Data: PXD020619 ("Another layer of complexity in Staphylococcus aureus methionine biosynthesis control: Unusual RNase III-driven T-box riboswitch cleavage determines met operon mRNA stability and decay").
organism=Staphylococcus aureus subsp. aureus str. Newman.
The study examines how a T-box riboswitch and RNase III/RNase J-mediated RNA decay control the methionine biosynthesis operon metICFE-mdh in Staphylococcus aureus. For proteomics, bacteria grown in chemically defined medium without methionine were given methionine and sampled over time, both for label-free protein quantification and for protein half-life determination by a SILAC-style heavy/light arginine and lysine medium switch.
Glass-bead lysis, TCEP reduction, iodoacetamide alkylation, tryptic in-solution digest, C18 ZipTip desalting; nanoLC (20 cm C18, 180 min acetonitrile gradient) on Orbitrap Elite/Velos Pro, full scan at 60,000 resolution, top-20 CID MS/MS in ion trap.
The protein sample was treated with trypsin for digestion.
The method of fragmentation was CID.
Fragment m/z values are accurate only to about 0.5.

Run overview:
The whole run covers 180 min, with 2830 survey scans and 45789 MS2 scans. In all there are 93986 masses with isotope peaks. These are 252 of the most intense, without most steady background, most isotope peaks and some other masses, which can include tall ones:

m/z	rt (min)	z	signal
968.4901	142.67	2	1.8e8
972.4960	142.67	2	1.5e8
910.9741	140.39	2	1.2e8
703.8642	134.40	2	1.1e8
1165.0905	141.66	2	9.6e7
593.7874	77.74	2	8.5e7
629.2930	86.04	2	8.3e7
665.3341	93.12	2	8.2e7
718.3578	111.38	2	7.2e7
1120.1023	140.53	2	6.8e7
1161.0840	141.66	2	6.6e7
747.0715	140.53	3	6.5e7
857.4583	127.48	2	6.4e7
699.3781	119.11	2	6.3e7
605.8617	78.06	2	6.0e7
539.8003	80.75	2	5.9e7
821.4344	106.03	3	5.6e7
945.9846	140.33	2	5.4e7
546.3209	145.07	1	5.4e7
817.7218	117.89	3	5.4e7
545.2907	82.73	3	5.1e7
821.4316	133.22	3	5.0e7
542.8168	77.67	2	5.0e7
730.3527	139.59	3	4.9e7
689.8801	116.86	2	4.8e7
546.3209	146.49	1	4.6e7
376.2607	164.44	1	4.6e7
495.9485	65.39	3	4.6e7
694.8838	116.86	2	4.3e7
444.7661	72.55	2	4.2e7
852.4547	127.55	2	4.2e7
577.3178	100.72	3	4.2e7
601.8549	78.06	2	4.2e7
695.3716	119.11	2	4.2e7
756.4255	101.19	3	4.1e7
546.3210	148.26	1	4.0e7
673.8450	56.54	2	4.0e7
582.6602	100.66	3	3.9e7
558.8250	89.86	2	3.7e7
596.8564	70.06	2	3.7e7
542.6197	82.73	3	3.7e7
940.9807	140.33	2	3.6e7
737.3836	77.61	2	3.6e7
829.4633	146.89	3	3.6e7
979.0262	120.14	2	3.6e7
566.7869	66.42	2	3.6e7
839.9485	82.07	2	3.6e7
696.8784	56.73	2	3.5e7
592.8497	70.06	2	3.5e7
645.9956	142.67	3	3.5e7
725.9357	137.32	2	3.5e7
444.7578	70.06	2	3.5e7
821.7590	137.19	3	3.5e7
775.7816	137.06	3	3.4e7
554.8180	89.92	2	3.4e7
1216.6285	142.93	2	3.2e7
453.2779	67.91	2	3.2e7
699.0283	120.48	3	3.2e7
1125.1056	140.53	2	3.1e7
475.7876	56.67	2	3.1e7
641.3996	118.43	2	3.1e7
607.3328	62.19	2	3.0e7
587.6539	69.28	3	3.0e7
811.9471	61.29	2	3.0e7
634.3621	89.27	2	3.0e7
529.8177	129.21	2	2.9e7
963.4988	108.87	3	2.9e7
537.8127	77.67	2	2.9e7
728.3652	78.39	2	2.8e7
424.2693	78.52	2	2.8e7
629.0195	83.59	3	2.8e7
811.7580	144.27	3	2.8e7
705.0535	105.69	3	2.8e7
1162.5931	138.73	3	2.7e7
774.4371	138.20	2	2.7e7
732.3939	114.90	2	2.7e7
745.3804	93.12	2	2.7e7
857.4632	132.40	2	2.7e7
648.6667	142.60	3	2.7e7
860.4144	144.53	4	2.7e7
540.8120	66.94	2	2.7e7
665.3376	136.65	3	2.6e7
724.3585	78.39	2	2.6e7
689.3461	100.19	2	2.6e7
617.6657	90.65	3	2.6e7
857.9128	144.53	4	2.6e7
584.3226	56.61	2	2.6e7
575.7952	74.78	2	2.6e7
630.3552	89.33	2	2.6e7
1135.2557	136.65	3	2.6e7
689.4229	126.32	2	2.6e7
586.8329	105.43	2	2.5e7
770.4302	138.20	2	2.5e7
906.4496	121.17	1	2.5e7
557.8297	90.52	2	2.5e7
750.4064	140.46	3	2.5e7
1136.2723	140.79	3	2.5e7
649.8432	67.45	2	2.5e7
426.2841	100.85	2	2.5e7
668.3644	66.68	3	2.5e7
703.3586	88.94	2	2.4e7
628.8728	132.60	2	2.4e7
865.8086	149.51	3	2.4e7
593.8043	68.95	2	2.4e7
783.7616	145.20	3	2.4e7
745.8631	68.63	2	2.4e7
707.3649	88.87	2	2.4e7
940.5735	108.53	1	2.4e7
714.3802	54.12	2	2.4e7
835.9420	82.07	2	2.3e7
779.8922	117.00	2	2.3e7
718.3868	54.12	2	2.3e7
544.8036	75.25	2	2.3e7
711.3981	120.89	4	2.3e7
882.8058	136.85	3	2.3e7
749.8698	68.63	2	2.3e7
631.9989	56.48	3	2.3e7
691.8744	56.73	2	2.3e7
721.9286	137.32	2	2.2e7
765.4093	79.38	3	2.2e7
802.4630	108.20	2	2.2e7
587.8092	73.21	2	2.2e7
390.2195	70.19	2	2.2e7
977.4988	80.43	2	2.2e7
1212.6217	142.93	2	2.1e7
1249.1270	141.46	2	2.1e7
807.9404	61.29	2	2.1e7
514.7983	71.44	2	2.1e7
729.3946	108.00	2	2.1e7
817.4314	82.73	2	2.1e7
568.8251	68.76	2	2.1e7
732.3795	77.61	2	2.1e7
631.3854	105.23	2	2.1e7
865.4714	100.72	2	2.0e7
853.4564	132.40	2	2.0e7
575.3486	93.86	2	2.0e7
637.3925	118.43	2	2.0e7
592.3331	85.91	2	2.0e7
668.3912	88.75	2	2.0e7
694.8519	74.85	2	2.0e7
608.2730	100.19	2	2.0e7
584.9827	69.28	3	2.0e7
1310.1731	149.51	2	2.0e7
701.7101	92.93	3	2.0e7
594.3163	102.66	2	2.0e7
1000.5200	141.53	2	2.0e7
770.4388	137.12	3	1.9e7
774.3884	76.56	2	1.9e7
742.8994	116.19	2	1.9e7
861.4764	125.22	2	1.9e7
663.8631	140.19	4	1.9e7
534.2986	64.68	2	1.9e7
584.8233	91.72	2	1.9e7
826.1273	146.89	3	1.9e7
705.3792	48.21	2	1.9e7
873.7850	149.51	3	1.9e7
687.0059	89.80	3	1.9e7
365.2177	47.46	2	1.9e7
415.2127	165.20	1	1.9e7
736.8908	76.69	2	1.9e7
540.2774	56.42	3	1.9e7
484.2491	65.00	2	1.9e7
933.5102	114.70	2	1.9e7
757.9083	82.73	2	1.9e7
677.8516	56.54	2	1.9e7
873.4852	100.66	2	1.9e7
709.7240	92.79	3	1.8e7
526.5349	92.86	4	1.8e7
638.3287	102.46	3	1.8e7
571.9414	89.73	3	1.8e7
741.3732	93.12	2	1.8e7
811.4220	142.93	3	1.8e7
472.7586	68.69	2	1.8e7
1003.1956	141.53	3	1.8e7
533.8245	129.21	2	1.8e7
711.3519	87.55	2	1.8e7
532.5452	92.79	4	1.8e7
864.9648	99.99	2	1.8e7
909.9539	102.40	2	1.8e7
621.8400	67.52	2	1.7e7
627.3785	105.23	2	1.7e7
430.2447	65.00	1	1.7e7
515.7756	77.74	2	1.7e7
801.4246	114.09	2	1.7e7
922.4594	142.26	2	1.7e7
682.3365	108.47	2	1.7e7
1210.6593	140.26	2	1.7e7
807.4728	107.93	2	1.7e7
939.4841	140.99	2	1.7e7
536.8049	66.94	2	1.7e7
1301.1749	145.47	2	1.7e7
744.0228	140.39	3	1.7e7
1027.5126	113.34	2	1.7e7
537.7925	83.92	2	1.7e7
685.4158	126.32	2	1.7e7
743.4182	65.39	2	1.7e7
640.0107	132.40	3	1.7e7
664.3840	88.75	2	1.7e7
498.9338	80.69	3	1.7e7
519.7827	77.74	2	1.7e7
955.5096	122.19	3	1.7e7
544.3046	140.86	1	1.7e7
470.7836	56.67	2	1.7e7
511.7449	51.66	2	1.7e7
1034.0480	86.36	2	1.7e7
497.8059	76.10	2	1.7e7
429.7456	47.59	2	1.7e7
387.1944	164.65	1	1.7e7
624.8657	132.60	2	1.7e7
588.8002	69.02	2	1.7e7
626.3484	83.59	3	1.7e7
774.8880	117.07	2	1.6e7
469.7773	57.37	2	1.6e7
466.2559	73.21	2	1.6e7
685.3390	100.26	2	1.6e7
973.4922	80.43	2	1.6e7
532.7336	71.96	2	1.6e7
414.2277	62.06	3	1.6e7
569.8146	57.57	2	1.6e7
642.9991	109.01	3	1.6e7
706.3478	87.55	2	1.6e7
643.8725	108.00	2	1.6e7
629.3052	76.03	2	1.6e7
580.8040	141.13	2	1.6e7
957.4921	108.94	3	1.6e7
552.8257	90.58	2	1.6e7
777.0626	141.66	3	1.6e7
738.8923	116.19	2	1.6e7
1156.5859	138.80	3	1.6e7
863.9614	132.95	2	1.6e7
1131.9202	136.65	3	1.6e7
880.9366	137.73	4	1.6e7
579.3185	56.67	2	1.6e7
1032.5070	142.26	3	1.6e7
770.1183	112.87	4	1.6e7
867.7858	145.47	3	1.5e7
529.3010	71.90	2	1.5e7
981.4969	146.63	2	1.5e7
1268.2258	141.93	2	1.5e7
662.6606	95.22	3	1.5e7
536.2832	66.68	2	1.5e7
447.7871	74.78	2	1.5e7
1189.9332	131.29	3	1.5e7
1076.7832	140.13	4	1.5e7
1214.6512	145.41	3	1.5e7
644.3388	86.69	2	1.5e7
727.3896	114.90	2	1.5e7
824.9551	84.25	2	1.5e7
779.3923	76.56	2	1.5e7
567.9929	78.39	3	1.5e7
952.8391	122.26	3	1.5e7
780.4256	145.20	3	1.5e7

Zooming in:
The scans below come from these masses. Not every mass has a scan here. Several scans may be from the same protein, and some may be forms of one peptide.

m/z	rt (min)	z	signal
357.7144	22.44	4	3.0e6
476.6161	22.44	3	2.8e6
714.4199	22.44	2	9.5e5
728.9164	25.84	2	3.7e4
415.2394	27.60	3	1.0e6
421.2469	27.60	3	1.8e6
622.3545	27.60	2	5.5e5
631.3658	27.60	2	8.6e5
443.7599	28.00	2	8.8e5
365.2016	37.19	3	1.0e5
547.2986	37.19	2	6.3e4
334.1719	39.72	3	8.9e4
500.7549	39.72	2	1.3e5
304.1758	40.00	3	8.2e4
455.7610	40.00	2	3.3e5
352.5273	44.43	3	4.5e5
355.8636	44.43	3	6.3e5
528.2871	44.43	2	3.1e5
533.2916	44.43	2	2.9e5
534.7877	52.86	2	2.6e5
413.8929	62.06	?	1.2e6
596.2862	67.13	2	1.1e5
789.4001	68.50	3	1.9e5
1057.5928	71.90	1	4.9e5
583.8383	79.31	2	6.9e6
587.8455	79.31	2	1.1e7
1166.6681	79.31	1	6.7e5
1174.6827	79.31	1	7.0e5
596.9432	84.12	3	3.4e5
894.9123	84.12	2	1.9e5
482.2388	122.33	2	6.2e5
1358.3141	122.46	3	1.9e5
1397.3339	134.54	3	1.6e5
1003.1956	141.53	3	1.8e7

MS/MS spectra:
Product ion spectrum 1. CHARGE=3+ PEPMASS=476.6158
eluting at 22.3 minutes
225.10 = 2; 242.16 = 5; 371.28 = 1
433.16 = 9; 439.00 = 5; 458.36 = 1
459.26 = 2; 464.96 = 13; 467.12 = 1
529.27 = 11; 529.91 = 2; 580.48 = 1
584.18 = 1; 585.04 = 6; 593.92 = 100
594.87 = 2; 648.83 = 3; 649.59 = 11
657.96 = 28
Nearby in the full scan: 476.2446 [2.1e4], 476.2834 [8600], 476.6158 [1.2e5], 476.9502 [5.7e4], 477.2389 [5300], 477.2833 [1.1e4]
Best hit: IQETR[Label:13C(6)15N(4)]PLSATK[Label:13C(6)15N(2)]R[Label:13C(6)15N(4)] (probable)
Matched peaks: b2-NH3 at 225.10, b2 at 242.16, y11-H2O(3+) at 433.16, y11(3+) at 439.00, y9(2+) at 529.27, y10-H2O(2+) at 585.04, y10(2+) at 593.92, y11(2+) at 657.96

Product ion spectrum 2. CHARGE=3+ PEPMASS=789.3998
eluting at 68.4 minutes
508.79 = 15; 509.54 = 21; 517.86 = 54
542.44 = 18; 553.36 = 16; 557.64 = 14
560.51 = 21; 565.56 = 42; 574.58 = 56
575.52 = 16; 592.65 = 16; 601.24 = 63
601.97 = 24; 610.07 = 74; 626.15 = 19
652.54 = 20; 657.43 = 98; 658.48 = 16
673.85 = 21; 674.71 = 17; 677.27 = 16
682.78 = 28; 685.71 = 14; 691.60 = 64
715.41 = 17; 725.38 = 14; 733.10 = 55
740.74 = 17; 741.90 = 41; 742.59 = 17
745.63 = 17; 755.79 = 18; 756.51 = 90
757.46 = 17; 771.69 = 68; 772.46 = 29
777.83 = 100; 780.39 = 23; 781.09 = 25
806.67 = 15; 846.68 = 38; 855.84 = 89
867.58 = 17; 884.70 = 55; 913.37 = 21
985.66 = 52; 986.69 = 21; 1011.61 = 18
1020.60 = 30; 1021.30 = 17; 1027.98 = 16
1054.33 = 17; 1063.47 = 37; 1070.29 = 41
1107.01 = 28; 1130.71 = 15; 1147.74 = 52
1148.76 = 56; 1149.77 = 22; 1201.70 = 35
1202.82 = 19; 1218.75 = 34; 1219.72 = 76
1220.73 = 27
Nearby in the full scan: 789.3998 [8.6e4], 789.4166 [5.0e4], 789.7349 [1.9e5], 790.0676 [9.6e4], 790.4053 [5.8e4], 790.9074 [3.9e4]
Best hit: NLVIQHNNTIAYTQVDDNASK[Label:13C(6)15N(2)] (confident)
Matched peaks: b9(2+) at 517.86, y5 at 542.44, b10(2+) at 574.58, b11(2+) at 610.07, y6 at 657.43, y6 M+1 at 658.48, b12(2+) at 691.60, b13(2+) at 741.90, y7 at 756.51, y7 M+1 at 757.46, b15(2+) at 855.84, y8-NH3 at 867.58, y8 at 884.70, b16(2+) at 913.37, y9 at 985.66, y9 M+1 at 986.69, y18(2+) at 1020.60, b18(2+) at 1027.98, b19-H2O(2+) at 1054.33, b19(2+) at 1063.47, y19(2+) at 1070.29, b20(2+) at 1107.01, b10 at 1147.74, y10 at 1148.76, y10 M+1 at 1149.77, b11 at 1218.75, y11 at 1219.72, y11 M+1 at 1220.73

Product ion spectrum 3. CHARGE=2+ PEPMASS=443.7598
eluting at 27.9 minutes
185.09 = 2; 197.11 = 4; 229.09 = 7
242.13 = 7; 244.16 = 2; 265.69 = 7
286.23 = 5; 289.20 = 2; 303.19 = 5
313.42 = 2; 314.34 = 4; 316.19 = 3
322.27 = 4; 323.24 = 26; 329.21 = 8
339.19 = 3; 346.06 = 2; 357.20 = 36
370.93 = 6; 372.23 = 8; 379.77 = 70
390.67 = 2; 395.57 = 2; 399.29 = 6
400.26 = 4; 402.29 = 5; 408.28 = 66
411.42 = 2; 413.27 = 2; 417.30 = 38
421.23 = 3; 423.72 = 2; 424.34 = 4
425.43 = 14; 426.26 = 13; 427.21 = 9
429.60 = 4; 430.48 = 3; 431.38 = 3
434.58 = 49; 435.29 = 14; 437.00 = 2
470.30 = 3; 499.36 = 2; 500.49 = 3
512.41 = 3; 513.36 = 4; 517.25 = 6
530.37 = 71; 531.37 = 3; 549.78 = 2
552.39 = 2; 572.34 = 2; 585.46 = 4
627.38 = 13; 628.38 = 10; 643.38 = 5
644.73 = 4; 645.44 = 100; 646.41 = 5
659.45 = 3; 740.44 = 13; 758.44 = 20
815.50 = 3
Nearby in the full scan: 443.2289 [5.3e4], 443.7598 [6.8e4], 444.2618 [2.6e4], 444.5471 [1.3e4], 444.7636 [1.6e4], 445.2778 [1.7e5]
Best hit: AGIDINRK (probable)
Matched peaks: b3 at 242.13, y2-NH3 at 286.23, y2 at 303.19, y5(2+) at 323.24, a4 at 329.21, b4-H2O at 339.19, b4 at 357.20, y6(2+) at 379.77, y7(2+) at 408.28, y3 at 417.30, parent-H2O(2+) at 434.58, b5 at 470.30, y4-NH3 at 513.36, y4 at 530.37, y4 M+1 at 531.37, y5-H2O at 627.38, y5 at 645.44, y5 M+1 at 646.41, b7 at 740.44, y6 at 758.44, y7 at 815.50

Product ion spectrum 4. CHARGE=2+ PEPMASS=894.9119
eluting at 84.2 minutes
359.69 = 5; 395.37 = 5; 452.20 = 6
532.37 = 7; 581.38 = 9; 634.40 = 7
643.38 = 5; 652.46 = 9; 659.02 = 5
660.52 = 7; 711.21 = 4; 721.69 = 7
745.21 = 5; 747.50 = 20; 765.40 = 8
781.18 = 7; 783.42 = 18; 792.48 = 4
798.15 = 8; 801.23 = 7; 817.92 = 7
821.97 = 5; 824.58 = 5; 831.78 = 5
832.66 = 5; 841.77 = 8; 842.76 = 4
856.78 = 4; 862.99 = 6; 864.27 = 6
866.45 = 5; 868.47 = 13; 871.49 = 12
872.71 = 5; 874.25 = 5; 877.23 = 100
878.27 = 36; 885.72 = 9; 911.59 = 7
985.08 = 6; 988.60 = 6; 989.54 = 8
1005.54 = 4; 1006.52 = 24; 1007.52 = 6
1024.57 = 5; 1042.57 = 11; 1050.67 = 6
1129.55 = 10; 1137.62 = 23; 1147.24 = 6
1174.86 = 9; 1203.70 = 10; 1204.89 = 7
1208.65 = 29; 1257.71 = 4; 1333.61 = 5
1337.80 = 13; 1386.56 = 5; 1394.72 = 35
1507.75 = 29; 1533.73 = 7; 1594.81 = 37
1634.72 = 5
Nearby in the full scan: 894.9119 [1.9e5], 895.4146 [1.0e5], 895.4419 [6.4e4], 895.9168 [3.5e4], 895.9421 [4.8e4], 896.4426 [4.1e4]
Best hit: GHSLGEAMQMSQEFTK[Label:13C(6)15N(2)] (confident)
Matched peaks: b4 at 395.37, b5 at 452.20, y4 at 532.37, b6 at 581.38, b7-H2O at 634.40, y5-NH3 at 643.38, b7 at 652.46, y5 at 660.52, y6 at 747.50, b8-H2O at 765.40, b8 at 783.42, y14(2+) at 798.15, y15(2+) at 866.45, parent-H2O(2+) at 885.72, b9 at 911.59, y8-H2O at 988.60, y8-NH3 at 989.54, y8 at 1006.52, y8 M+1 at 1007.52, b10-H2O at 1024.57, b10 at 1042.57, b11 at 1129.55, y9 at 1137.62, y10 at 1208.65, b12 at 1257.71, y11 at 1337.80, b13 at 1386.56, y12 at 1394.72, y13 at 1507.75, b14 at 1533.73, y14 at 1594.81, b15 at 1634.72

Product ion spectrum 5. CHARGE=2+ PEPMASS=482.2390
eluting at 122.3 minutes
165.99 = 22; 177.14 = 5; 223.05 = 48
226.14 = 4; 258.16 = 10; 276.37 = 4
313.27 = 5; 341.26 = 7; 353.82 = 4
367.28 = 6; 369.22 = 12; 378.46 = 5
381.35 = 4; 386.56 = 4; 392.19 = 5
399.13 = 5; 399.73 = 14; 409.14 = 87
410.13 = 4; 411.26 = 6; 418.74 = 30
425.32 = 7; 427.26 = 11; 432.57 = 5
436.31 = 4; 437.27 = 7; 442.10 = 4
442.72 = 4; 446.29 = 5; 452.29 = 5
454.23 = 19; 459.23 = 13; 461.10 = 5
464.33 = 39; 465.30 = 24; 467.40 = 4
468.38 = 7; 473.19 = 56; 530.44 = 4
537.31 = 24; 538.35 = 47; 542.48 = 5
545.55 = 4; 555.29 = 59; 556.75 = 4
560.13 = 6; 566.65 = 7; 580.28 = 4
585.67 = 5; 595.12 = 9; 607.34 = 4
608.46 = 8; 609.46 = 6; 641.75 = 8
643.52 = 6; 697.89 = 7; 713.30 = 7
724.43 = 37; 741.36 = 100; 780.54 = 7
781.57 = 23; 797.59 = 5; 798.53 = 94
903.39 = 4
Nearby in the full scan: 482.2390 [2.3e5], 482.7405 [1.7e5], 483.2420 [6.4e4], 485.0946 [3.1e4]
Best hit: [Carbamidomethyl]-AQGLGAWGF (possible)
Matched peaks: y1 at 165.99, y2 at 223.05, y3 at 409.14, b4 at 427.26, parent-H2O(2+) at 473.19, y5 or b6-H2O at 537.31, b6 at 555.29, b7 at 741.36, b8 at 798.53

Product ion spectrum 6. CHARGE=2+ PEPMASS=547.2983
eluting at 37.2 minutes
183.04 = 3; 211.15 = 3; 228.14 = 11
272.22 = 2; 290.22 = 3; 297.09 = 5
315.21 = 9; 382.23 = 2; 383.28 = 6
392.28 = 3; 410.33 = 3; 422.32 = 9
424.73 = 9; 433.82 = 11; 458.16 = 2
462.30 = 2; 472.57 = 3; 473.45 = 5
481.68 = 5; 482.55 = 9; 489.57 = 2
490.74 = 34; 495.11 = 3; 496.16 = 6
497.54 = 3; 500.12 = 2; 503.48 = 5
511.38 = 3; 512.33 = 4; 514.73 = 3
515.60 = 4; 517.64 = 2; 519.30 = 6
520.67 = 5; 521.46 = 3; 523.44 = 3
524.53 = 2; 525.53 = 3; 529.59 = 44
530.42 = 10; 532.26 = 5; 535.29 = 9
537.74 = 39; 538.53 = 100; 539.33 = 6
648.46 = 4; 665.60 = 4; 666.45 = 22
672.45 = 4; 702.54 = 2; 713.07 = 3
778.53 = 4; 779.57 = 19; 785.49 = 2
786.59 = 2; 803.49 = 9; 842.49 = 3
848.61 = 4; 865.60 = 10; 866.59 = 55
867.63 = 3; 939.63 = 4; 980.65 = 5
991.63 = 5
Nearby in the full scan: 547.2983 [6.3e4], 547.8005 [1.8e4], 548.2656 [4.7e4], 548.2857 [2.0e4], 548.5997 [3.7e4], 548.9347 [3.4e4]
Best hit: LNSIEDMK[Label:13C(6)15N(2)]K[Label:13C(6)15N(2)] (confident)
Matched peaks: b2-NH3 at 211.15, b2 at 228.14, b3 at 315.21, b4-H2O at 410.33, y3 at 422.32, y7(2+) at 433.82, y8(2+) at 490.74, parent-H2O(2+) at 538.53, y5-H2O at 648.46, y5 at 666.45, b6 at 672.45, y6 at 779.57, b7-H2O at 785.49, b7 at 803.49, y7-H2O at 848.61, y7 at 866.59, y7 M+1 at 867.63, b8 at 939.63, y8 at 980.65

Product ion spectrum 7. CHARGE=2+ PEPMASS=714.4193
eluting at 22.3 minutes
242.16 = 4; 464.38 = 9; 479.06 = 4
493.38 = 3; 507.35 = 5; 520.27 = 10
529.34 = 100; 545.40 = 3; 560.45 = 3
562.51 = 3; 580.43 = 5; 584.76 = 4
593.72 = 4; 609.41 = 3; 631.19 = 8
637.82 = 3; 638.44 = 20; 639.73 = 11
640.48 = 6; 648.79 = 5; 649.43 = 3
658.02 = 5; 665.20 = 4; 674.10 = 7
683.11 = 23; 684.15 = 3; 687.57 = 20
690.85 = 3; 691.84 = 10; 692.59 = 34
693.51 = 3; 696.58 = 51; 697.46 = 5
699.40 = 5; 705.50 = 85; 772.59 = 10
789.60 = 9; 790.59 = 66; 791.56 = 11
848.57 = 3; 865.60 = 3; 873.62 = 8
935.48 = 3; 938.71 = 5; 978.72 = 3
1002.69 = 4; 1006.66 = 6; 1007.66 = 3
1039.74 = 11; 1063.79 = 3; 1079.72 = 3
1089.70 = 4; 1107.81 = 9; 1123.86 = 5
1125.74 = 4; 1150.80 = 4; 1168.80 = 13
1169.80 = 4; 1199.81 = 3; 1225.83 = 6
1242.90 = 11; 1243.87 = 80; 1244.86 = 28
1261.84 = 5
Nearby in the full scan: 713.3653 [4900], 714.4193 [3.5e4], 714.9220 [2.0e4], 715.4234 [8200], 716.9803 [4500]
Same neutral mass as scan 1, in a different charge state and at about the same time. Recurring here: scan 1's b2, y9(2+) and y11(2+).
Best hit: IQETR[Label:13C(6)15N(4)]PLSATK[Label:13C(6)15N(2)]R[Label:13C(6)15N(4)] (confident)
Matched peaks: b2 at 242.16, y8(2+) at 479.06, y4 at 493.38, y9(2+) at 529.34, y5-H2O at 562.51, y5 at 580.43, b5 at 638.44, y11(2+) at 658.02, parent-H2O(2+) at 705.50, y7-H2O at 772.59, y7 at 790.59, y7 M+1 at 791.56, b7 at 848.57, b8 at 935.48, y8-H2O at 938.71, a9 at 978.72, b9 at 1006.66, b9 M+1 at 1007.66, y9-H2O at 1039.74, a10 at 1079.72, b10-H2O at 1089.70, b10 at 1107.81, y10-H2O at 1168.80, b11-H2O at 1225.83, b11 at 1243.87, b11 M+1 at 1244.86

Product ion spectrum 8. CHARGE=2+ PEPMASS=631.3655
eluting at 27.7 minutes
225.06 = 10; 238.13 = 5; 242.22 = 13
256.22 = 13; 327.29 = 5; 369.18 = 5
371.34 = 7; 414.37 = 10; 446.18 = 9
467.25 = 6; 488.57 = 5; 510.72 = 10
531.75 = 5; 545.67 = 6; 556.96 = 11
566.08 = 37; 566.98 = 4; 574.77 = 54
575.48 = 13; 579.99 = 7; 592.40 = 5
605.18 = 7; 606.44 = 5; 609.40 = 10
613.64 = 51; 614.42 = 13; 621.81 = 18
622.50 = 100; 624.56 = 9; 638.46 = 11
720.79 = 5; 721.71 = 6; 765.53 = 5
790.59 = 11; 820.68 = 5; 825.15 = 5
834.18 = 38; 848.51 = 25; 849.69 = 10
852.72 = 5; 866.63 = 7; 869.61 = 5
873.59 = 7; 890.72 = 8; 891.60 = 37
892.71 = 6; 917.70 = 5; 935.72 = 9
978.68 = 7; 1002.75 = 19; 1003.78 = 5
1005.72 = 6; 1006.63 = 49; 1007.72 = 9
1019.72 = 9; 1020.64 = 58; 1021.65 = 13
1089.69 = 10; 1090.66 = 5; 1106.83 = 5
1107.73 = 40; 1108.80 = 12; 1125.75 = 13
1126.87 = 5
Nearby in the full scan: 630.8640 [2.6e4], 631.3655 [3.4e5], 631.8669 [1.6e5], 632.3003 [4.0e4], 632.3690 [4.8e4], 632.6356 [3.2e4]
Compared with scan 7, the neutral mass is about 166.11 Da lighter. Recurring here: scan 7's b2, b5, b7, b8, b9 and b10. Shifted by that mass, divided by the ion's charge: that scan's y4 to 327.29 (y3 here), y5 to 414.37 (y4 here), y7 to 624.56 (y6 here), y11(2+) to 574.77 (y10(2+) here).
Best hit: IQETR[Label:13C(6)15N(4)]PLSATK[Label:13C(6)15N(2)] (confident)
Matched peaks: b2-NH3 at 225.06, b2 at 242.22, y2 at 256.22, y3 at 327.29, b3 at 371.34, y4 at 414.37, y10-H2O(2+) at 566.08, y10(2+) at 574.77, y6-H2O at 606.44, parent-H2O(2+) at 622.50, y6 at 624.56, b5 at 638.46, y7 at 790.59, b7 at 848.51, b7 M+1 at 849.69, y8-H2O at 873.59, y8 at 891.60, y8 M+1 at 892.71, b8-H2O at 917.70, b8 at 935.72, a9 at 978.68, b9 at 1006.63, b9 M+1 at 1007.72, y9 at 1020.64, y9 M+1 at 1021.65, b10-H2O at 1089.69, b10 at 1107.73, b10 M+1 at 1108.80

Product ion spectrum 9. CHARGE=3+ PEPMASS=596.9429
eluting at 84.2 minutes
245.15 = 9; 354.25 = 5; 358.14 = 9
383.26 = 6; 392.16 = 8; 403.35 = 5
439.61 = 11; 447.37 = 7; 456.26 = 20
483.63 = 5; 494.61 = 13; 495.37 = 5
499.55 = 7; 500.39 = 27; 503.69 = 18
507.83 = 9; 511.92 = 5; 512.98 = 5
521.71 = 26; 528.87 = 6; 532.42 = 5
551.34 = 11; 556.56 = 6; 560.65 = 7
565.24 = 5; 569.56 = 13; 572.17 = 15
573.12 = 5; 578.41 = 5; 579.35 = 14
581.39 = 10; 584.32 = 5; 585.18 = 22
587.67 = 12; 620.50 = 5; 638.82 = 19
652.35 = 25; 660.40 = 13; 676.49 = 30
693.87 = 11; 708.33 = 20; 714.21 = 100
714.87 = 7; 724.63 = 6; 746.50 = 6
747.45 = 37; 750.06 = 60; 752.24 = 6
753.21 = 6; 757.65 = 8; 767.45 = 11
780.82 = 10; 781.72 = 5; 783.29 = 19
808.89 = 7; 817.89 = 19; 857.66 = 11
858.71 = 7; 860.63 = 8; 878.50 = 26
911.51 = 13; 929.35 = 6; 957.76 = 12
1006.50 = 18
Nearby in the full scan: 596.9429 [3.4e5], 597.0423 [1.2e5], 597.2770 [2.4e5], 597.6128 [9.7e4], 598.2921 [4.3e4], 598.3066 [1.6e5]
The same neutral mass as scan 4, in a different charge state and at about the same time. Recurring here: scan 4's b6, b7, b8, b9, y4, y5, y6 and y8.
Best hit: GHSLGEAMQMSQEFTK[Label:13C(6)15N(2)] (confident)
Matched peaks: b8-H2O(2+) at 383.26, b8(2+) at 392.16, y3 at 403.35, b9(2+) at 456.26, y8(2+) at 503.69, b10(2+) at 521.71, y4 at 532.42, b11(2+) at 565.24, y9(2+) at 569.56, b6 at 581.39, b7 at 652.35, y5 at 660.40, b13(2+) at 693.87, y6 at 747.45, b14(2+) at 767.45, b8 at 783.29, b15-H2O(2+) at 808.89, b15(2+) at 817.89, y7 at 878.50, b9 at 911.51, y8 at 1006.50

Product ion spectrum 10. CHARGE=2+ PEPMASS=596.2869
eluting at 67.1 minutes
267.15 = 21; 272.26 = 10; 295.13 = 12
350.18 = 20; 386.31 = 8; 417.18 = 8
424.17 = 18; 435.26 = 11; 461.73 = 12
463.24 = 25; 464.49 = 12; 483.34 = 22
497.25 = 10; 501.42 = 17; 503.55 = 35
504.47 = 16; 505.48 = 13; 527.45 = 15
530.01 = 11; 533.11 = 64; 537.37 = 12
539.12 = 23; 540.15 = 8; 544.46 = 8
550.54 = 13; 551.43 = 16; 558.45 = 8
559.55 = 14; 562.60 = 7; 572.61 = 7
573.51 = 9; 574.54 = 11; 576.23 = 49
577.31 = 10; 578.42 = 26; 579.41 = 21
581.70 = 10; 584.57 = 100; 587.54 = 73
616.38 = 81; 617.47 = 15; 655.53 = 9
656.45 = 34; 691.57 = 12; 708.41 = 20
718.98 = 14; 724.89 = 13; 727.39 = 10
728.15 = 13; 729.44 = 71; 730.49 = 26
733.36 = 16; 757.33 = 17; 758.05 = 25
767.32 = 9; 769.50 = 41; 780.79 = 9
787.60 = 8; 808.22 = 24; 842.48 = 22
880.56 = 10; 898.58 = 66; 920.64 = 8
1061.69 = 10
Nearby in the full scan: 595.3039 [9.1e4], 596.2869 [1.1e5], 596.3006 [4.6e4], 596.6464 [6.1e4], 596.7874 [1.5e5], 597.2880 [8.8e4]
Best hit: ADYLIDDNPR (confident)
Matched peaks: y2 at 272.26, b3 at 350.18, y3 at 386.31, a4 at 435.26, b4 at 463.24, y4 at 501.42, y8(2+) at 503.55, b5 at 576.23, b5 M+1 at 577.31, parent-H2O(2+) at 587.54, y5 at 616.38, y5 M+1 at 617.47, y6 at 729.44, y6 M+1 at 730.49, y7 at 842.48

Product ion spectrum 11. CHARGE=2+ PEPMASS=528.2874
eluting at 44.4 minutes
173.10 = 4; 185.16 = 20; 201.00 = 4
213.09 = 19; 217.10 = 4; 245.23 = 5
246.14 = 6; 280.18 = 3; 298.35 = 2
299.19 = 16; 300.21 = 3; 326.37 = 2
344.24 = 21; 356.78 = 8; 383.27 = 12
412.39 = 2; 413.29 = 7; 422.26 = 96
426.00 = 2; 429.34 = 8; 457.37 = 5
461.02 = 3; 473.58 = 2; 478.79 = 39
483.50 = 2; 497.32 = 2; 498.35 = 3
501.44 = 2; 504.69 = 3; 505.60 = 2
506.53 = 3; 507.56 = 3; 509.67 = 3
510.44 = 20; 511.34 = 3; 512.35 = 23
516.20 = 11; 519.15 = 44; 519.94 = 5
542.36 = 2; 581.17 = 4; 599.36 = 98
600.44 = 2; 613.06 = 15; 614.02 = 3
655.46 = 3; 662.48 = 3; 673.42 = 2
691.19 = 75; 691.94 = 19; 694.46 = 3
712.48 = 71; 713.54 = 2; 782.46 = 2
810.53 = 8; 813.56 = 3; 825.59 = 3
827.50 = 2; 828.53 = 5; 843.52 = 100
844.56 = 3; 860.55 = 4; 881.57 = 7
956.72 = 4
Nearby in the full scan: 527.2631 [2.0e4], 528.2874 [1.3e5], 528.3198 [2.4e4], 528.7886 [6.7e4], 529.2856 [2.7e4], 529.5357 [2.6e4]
Best hit: VLMLSEHAR (confident)
Matched peaks: a2 at 185.16, b2 at 213.09, y2 at 246.14, b3 at 344.24, y6(2+) at 356.78, y3 at 383.27, y7(2+) at 422.26, a4 at 429.34, b4 at 457.37, y8(2+) at 478.79, y4 at 512.35, parent-H2O(2+) at 519.15, y5 at 599.36, y5 M+1 at 600.44, b6-H2O at 655.46, b6 at 673.42, y6-H2O at 694.46, y6 at 712.48, y6 M+1 at 713.54, a7 at 782.46, b7 at 810.53, y7 at 843.52, y7 M+1 at 844.56, b8 at 881.57

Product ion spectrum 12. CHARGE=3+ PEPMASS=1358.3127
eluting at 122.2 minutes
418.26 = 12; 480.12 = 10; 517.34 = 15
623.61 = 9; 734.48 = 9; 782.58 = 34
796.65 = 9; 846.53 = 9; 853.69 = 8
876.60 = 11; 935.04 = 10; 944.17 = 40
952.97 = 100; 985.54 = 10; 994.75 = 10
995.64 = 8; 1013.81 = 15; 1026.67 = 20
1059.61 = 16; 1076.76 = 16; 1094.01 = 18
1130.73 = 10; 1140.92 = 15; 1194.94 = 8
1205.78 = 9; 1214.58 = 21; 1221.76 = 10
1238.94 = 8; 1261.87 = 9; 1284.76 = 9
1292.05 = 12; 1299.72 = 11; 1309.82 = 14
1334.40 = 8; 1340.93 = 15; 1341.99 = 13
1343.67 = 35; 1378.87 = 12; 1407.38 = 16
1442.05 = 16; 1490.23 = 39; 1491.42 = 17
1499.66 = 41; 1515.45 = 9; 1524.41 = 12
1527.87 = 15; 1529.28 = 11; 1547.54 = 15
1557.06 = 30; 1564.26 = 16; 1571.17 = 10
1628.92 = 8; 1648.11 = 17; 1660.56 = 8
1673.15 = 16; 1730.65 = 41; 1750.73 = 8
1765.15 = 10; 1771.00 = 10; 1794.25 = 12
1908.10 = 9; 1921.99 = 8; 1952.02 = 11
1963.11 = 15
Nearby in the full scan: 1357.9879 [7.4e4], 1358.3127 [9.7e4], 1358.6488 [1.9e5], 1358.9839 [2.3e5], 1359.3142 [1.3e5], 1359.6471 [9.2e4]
Best hit: ESNGQVNAYNPSGASGLFQTM[Oxidation]PGWGPTNTVDQQINAAVK[Label:13C(6)15N(2)] (likely)
Matched peaks: y6 at 623.61, y7-NH3 at 734.48, y15(2+) at 782.58, y9 at 994.75, y9 M+1 at 995.64, y20(2+) or b21-H2O(2+) at 1076.76, y21(2+) at 1140.92, y11 at 1194.94, y22(2+) at 1214.58, y32(2+) at 1673.15, b19 at 1921.99

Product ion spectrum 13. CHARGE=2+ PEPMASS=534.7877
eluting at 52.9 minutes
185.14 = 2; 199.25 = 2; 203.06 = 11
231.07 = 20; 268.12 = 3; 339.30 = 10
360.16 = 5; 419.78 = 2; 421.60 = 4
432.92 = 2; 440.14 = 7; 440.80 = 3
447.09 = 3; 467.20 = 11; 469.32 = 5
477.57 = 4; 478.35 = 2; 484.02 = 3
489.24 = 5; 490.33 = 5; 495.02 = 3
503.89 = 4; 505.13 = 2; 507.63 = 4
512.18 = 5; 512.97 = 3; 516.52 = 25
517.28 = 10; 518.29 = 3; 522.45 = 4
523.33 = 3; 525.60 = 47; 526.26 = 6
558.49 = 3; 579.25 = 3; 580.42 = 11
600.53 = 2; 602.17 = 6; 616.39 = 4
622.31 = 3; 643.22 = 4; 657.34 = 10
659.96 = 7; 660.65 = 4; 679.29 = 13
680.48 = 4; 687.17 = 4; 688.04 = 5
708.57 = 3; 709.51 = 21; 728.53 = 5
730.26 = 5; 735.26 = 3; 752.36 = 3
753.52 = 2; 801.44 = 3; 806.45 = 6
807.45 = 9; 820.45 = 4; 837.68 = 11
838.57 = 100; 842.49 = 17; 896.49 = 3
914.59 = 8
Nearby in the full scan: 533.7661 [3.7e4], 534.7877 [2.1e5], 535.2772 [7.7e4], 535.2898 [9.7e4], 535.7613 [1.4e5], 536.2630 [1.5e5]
Best hit: TEEELQALK[Label:13C(6)15N(2)] (confident)
Matched peaks: a2 at 203.06, b2 at 231.07, y3 at 339.30, b3 at 360.16, y4 at 467.20, b4 at 489.24, parent-H2O(2+) at 525.60, y5 at 580.42, y6 at 709.51, b7 at 801.44, y7-H2O at 820.45, y7 at 838.57, b8-H2O at 896.49, b8 at 914.59

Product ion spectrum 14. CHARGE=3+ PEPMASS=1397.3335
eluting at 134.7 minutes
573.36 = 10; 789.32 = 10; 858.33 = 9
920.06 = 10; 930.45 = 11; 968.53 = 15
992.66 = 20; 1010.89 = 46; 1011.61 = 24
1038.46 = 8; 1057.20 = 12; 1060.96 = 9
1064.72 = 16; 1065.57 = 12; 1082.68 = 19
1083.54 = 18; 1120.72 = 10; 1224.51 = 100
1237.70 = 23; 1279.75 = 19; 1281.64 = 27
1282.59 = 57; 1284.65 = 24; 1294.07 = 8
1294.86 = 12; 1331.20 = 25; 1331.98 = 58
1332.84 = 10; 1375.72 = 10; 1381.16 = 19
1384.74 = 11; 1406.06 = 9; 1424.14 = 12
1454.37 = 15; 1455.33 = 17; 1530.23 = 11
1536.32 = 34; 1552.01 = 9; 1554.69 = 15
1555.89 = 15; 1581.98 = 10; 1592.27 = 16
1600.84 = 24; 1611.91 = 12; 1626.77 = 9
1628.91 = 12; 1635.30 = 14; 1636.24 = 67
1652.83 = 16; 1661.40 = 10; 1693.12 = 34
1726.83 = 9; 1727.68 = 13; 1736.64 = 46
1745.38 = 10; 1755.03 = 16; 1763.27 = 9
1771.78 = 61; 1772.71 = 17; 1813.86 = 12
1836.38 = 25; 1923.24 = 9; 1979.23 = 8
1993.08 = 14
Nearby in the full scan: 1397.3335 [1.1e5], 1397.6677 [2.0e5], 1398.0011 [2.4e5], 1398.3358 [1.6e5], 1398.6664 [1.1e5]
Best hit: AGEVYEASNAQYFVVDPVMVC[Carbamidomethyl]K[Label:13C(6)15N(2)]GEDEVLNPGNTEAMIK[Label:13C(6)15N(2)] (probable)
Matched peaks: b8-H2O at 789.32, y9 at 968.53, y18(2+) at 1010.89, y19(2+) or y28-H2O(3+) at 1060.96, y10 at 1082.68, y22(2+) or y33(3+) at 1224.51, y23(2+) at 1281.64, y12 at 1294.86, y24(2+) at 1331.20, y25(2+) at 1381.16, y26(2+) at 1454.37, b28(2+) at 1554.69, b29(2+) at 1611.91, b15 at 1628.91, y29(2+) at 1635.30, b16-NH3 or y31-H2O(2+) at 1726.83, y32(2+) at 1771.78

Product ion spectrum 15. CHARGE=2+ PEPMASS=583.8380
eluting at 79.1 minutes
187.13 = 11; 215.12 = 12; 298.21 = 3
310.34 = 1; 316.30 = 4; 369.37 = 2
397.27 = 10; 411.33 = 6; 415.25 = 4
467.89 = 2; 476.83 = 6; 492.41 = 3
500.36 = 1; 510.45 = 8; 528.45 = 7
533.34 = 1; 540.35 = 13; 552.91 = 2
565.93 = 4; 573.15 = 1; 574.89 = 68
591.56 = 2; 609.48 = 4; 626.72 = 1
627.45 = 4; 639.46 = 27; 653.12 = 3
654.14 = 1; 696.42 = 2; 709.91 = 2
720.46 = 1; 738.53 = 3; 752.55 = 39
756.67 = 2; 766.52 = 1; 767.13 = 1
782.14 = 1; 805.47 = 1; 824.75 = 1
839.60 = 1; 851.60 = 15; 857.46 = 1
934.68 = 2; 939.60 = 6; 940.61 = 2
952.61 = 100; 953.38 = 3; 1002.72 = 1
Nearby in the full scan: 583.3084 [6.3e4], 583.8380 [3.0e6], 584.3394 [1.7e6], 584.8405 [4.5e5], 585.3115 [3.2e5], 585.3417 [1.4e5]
Best hit: TITVLVETYK (confident)
Matched peaks: a2 at 187.13, b2 at 215.12, b3-H2O at 298.21, b3 at 316.30, b4-H2O at 397.27, y3 at 411.33, b4 at 415.25, y8-H2O(2+) at 467.89, y8(2+) at 476.83, b5-H2O at 510.45, b5 at 528.45, y4 at 540.35, parent-H2O(2+) at 574.89, b6-H2O at 609.48, b6 at 627.45, y5 at 639.46, b7-H2O at 738.53, y6 at 752.55, b7 at 756.67, y7 at 851.60, y8 at 952.61

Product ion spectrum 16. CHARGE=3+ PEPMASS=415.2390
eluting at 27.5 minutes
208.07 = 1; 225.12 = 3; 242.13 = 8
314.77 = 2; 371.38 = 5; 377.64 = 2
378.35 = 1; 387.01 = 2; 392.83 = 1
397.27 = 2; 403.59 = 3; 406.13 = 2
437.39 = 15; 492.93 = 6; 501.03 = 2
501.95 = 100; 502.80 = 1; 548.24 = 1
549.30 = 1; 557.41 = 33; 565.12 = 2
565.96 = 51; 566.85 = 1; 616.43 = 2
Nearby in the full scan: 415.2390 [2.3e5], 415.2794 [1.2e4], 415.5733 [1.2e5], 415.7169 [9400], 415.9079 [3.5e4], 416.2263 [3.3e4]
Compared with scan 8, this peptide measures about 18.02 Da lighter. The peaks in common include scan 8's b2 and b3. Moved by the same mass, divided by the ion's charge: that scan's y10(2+) to 565.96.
Best hit: IQETRPLSATK (confident)
Matched peaks: b2-NH3 at 225.12, b2 at 242.13, b3 at 371.38, y7(2+) at 387.01, y4 at 406.13, y8(2+) at 437.39, y9-H2O(2+) at 492.93, y9(2+) at 501.95, y10(2+) at 565.96

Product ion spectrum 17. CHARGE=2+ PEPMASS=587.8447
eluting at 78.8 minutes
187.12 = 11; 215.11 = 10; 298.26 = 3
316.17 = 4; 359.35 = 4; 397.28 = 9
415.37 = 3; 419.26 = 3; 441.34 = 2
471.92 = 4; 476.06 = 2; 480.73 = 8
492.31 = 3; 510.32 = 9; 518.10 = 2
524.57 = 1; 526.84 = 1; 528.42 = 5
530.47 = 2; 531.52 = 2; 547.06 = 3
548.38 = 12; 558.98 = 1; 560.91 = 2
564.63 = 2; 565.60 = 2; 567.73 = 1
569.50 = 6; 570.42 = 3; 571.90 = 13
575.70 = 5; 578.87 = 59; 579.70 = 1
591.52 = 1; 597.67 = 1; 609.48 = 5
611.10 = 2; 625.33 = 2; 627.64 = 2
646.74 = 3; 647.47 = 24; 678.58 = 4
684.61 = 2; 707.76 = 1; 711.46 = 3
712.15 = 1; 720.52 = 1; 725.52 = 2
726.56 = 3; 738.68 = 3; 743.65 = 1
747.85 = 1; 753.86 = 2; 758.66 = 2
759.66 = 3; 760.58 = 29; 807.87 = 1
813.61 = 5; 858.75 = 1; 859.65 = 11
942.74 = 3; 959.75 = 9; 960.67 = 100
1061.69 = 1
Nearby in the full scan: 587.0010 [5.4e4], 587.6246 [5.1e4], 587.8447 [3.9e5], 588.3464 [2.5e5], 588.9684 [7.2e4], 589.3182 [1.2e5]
Relative to scan 15, the neutral mass is about 8.01 Da heavier. Recurring here: scan 15's b2, b3, b4, b5 and b6. Shifted by that mass: that scan's y3 to 419.26, y4 to 548.38, y5 to 647.47, y6 to 760.58, y7 to 859.65.
Best hit: TITVLVETYK[Label:13C(6)15N(2)] (confident)
Matched peaks: a2 at 187.12, b2 at 215.11, b3-H2O at 298.26, b3 at 316.17, b4-H2O at 397.28, b4 at 415.37, y3 at 419.26, b5-H2O at 510.32, b5 at 528.42, y4 at 548.38, parent-H2O(2+) at 578.87, b6-H2O at 609.48, b6 at 627.64, y5 at 647.47, b7-H2O at 738.68, y6 at 760.58, y7 at 859.65, y8-H2O at 942.74, y8 at 960.67

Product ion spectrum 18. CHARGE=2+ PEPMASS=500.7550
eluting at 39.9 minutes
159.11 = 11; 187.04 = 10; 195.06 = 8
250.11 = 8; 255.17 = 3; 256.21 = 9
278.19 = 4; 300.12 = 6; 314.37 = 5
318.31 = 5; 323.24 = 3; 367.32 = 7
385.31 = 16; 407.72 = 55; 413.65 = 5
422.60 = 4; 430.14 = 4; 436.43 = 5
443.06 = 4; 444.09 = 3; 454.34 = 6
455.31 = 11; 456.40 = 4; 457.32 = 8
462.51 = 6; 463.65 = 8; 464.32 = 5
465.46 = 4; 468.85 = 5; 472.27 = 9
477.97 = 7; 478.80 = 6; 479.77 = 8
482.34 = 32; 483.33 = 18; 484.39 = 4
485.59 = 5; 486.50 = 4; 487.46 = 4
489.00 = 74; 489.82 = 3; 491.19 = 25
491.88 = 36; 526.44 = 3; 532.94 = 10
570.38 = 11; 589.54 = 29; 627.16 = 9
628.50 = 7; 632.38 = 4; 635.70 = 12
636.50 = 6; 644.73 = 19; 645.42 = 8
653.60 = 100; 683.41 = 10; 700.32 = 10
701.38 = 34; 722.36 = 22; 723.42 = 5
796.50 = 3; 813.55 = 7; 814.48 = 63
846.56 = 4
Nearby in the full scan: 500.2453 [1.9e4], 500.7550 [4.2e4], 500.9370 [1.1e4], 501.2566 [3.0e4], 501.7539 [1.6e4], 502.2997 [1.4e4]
Best hit: SVIMDHYK[Label:13C(6)15N(2)] (confident)
Matched peaks: a2 at 159.11, b2 at 187.04, y2 at 318.31, y6(2+) at 407.72, y3 at 455.31, y3 M+1 at 456.40, y7(2+) at 457.32, parent-H2O(2+) at 491.88, y4 at 570.38, b6 at 683.41, y5 at 701.38, y6-H2O at 796.50, y6 at 814.48, b7 at 846.56

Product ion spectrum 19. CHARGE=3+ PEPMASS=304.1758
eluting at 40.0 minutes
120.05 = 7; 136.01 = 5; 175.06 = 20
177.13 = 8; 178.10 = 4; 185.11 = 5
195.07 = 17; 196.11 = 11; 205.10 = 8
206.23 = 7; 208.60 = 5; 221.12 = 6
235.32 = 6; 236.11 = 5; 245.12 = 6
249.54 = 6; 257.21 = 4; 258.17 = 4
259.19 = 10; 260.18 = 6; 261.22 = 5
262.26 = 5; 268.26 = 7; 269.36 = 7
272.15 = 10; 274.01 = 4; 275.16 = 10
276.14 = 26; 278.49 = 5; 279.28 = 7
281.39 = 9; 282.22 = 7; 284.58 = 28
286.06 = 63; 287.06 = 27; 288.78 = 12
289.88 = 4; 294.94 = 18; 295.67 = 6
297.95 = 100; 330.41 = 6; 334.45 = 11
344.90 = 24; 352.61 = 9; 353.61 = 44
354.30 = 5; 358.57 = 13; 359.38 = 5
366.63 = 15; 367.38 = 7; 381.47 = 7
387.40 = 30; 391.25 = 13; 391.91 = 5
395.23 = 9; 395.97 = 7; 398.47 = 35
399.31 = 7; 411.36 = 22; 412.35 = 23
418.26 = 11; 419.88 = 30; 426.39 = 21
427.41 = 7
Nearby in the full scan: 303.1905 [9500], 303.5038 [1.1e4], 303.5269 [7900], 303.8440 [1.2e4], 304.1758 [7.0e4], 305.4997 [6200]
Best hit: GFTGHIIR[Label:13C(6)15N(4)] (probable)
Matched peaks: immonium F at 120.05, a2 at 177.13, y1 at 185.11, b2 at 205.10, y6(2+) at 353.61, y3 at 411.36

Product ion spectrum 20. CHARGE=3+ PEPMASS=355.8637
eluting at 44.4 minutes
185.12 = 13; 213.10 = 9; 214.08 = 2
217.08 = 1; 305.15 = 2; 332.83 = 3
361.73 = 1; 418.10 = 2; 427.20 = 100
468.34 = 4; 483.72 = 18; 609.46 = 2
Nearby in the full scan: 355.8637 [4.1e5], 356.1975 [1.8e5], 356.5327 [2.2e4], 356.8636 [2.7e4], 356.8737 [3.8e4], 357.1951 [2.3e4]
Relative to scan 11, this peptide measures about 10.01 Da heavier. The peaks in common include that scan's b2. Moved by the same mass, divided by the ion's charge: scan 11's y5 to 609.46, y7(2+) to 427.20, y8(2+) to 483.72.
Best hit: VLMLSEHAR[Label:13C(6)15N(4)] (confident)
Matched peaks: y1 at 185.12, b2 at 213.10, y7(2+) at 427.20, y8(2+) at 483.72, y5 at 609.46

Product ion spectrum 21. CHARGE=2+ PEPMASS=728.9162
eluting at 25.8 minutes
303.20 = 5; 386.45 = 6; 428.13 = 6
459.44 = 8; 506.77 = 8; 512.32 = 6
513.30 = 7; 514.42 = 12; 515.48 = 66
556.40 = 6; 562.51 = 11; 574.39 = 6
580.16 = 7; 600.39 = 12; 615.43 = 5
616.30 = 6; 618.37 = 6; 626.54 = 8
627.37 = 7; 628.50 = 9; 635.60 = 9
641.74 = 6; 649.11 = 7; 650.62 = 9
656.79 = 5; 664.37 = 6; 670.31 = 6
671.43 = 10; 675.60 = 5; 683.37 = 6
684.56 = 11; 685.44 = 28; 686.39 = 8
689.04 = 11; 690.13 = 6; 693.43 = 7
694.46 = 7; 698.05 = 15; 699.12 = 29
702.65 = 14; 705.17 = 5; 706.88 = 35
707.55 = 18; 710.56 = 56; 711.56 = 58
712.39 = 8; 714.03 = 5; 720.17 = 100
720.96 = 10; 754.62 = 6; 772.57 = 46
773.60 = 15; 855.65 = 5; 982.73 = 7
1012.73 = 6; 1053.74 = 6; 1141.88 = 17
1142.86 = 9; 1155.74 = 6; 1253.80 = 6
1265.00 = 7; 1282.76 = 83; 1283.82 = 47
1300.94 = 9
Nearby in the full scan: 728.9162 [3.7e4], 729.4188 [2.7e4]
Best hit: [Carbamidomethyl]-IQETRPLSATKR (likely)
Matched peaks: y2 at 303.20, y3-H2O at 386.45, b3 at 428.13, b4-NH3 at 512.32, y9(2+) at 515.48, y5 at 562.51, y10(2+) at 580.16, y6 at 675.60, b5 at 685.44, b5 M+1 at 686.39, parent-H2O(2+) at 720.17, y7 at 772.57, y7 M+1 at 773.60, b8 at 982.73, y9-NH3 at 1012.73, b9 at 1053.74, b11 at 1282.76, b11 M+1 at 1283.82

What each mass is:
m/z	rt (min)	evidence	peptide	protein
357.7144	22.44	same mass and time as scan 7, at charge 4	IQETR[Label:13C(6)15N(4)]PLSATK[Label:13C(6)15N(2)]R[Label:13C(6)15N(4)]	rpsQ
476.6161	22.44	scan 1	IQETR[Label:13C(6)15N(4)]PLSATK[Label:13C(6)15N(2)]R[Label:13C(6)15N(4)]	rpsQ
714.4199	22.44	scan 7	IQETR[Label:13C(6)15N(4)]PLSATK[Label:13C(6)15N(2)]R[Label:13C(6)15N(4)]	rpsQ
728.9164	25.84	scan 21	[Carbamidomethyl]-IQETRPLSATKR (uncertain)	rpsQ, if the peptide is right
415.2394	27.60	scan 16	IQETRPLSATK	rpsQ
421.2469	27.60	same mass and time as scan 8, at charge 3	IQETR[Label:13C(6)15N(4)]PLSATK[Label:13C(6)15N(2)]	rpsQ
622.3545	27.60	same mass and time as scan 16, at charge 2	IQETRPLSATK	rpsQ
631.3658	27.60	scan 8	IQETR[Label:13C(6)15N(4)]PLSATK[Label:13C(6)15N(2)]	rpsQ
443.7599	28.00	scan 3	AGIDINRK	-
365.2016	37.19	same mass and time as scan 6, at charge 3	LNSIEDMK[Label:13C(6)15N(2)]K[Label:13C(6)15N(2)]	thiD
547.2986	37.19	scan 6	LNSIEDMK[Label:13C(6)15N(2)]K[Label:13C(6)15N(2)]	thiD
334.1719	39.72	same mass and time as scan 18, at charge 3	SVIMDHYK[Label:13C(6)15N(2)]	nifU
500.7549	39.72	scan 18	SVIMDHYK[Label:13C(6)15N(2)]	nifU
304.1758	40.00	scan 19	GFTGHIIR[Label:13C(6)15N(4)]	sufD
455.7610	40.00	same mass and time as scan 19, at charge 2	GFTGHIIR[Label:13C(6)15N(4)]	sufD
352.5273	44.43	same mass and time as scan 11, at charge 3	VLMLSEHAR	sufD
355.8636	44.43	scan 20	VLMLSEHAR[Label:13C(6)15N(4)]	sufD
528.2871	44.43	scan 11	VLMLSEHAR	sufD
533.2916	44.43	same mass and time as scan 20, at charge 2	VLMLSEHAR[Label:13C(6)15N(4)]	sufD
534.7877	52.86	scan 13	TEEELQALK[Label:13C(6)15N(2)]	map
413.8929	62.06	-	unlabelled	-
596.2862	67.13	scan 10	ADYLIDDNPR	SAV0725
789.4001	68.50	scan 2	NLVIQHNNTIAYTQVDDNASK[Label:13C(6)15N(2)]	sufD
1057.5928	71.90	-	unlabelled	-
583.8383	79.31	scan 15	TITVLVETYK	rpsQ
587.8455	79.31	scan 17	TITVLVETYK[Label:13C(6)15N(2)]	rpsQ
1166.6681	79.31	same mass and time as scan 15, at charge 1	TITVLVETYK	rpsQ
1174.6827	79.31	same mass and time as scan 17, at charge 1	TITVLVETYK[Label:13C(6)15N(2)]	rpsQ
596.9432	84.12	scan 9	GHSLGEAMQMSQEFTK[Label:13C(6)15N(2)]	nifU
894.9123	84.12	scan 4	GHSLGEAMQMSQEFTK[Label:13C(6)15N(2)]	nifU
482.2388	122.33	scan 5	[Carbamidomethyl]-AQGLGAWGF (uncertain)	isaA, if the peptide is right
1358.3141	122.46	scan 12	ESNGQVNAYNPSGASGLFQTM[Oxidation]PGWGPTNTVDQQINAAVK[Label:13C(6)15N(2)] (uncertain)	isaA, if the peptide is right
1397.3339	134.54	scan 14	AGEVYEASNAQYFVVDPVMVC[Carbamidomethyl]K[Label:13C(6)15N(2)]GEDEVLNPGNTEAMIK[Label:13C(6)15N(2)]	thiD
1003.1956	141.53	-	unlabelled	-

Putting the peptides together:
- Scans 1, 7, 8, 15, 16 and 17: 3 peptides of Small ribosomal subunit protein uS17 (rpsQ, A6QJ83). These scans cover residues 22-31 and 63-74 of its 87 residues. Scan 21 may belong here too.
- Scans 2, 11, 19 and 20: 3 peptides of FeS assembly protein SufD (sufD, A0A0H3KFA1). These scans cover residues 89-109, 239-246 and 349-357 of its 435 residues.
- Scans 4, 9 and 18: 2 peptides of Nitrogen fixation protein NifU homolog (nifU, A0A0H3K7P3). These scans cover residues 12-19 and 82-97 of its 154 residues.
- Scans 6 and 14: 2 peptides of pyridoxal kinase (thiD, A0A0H3K777). These scans cover residues 90-127 and 152-160 of its 276 residues.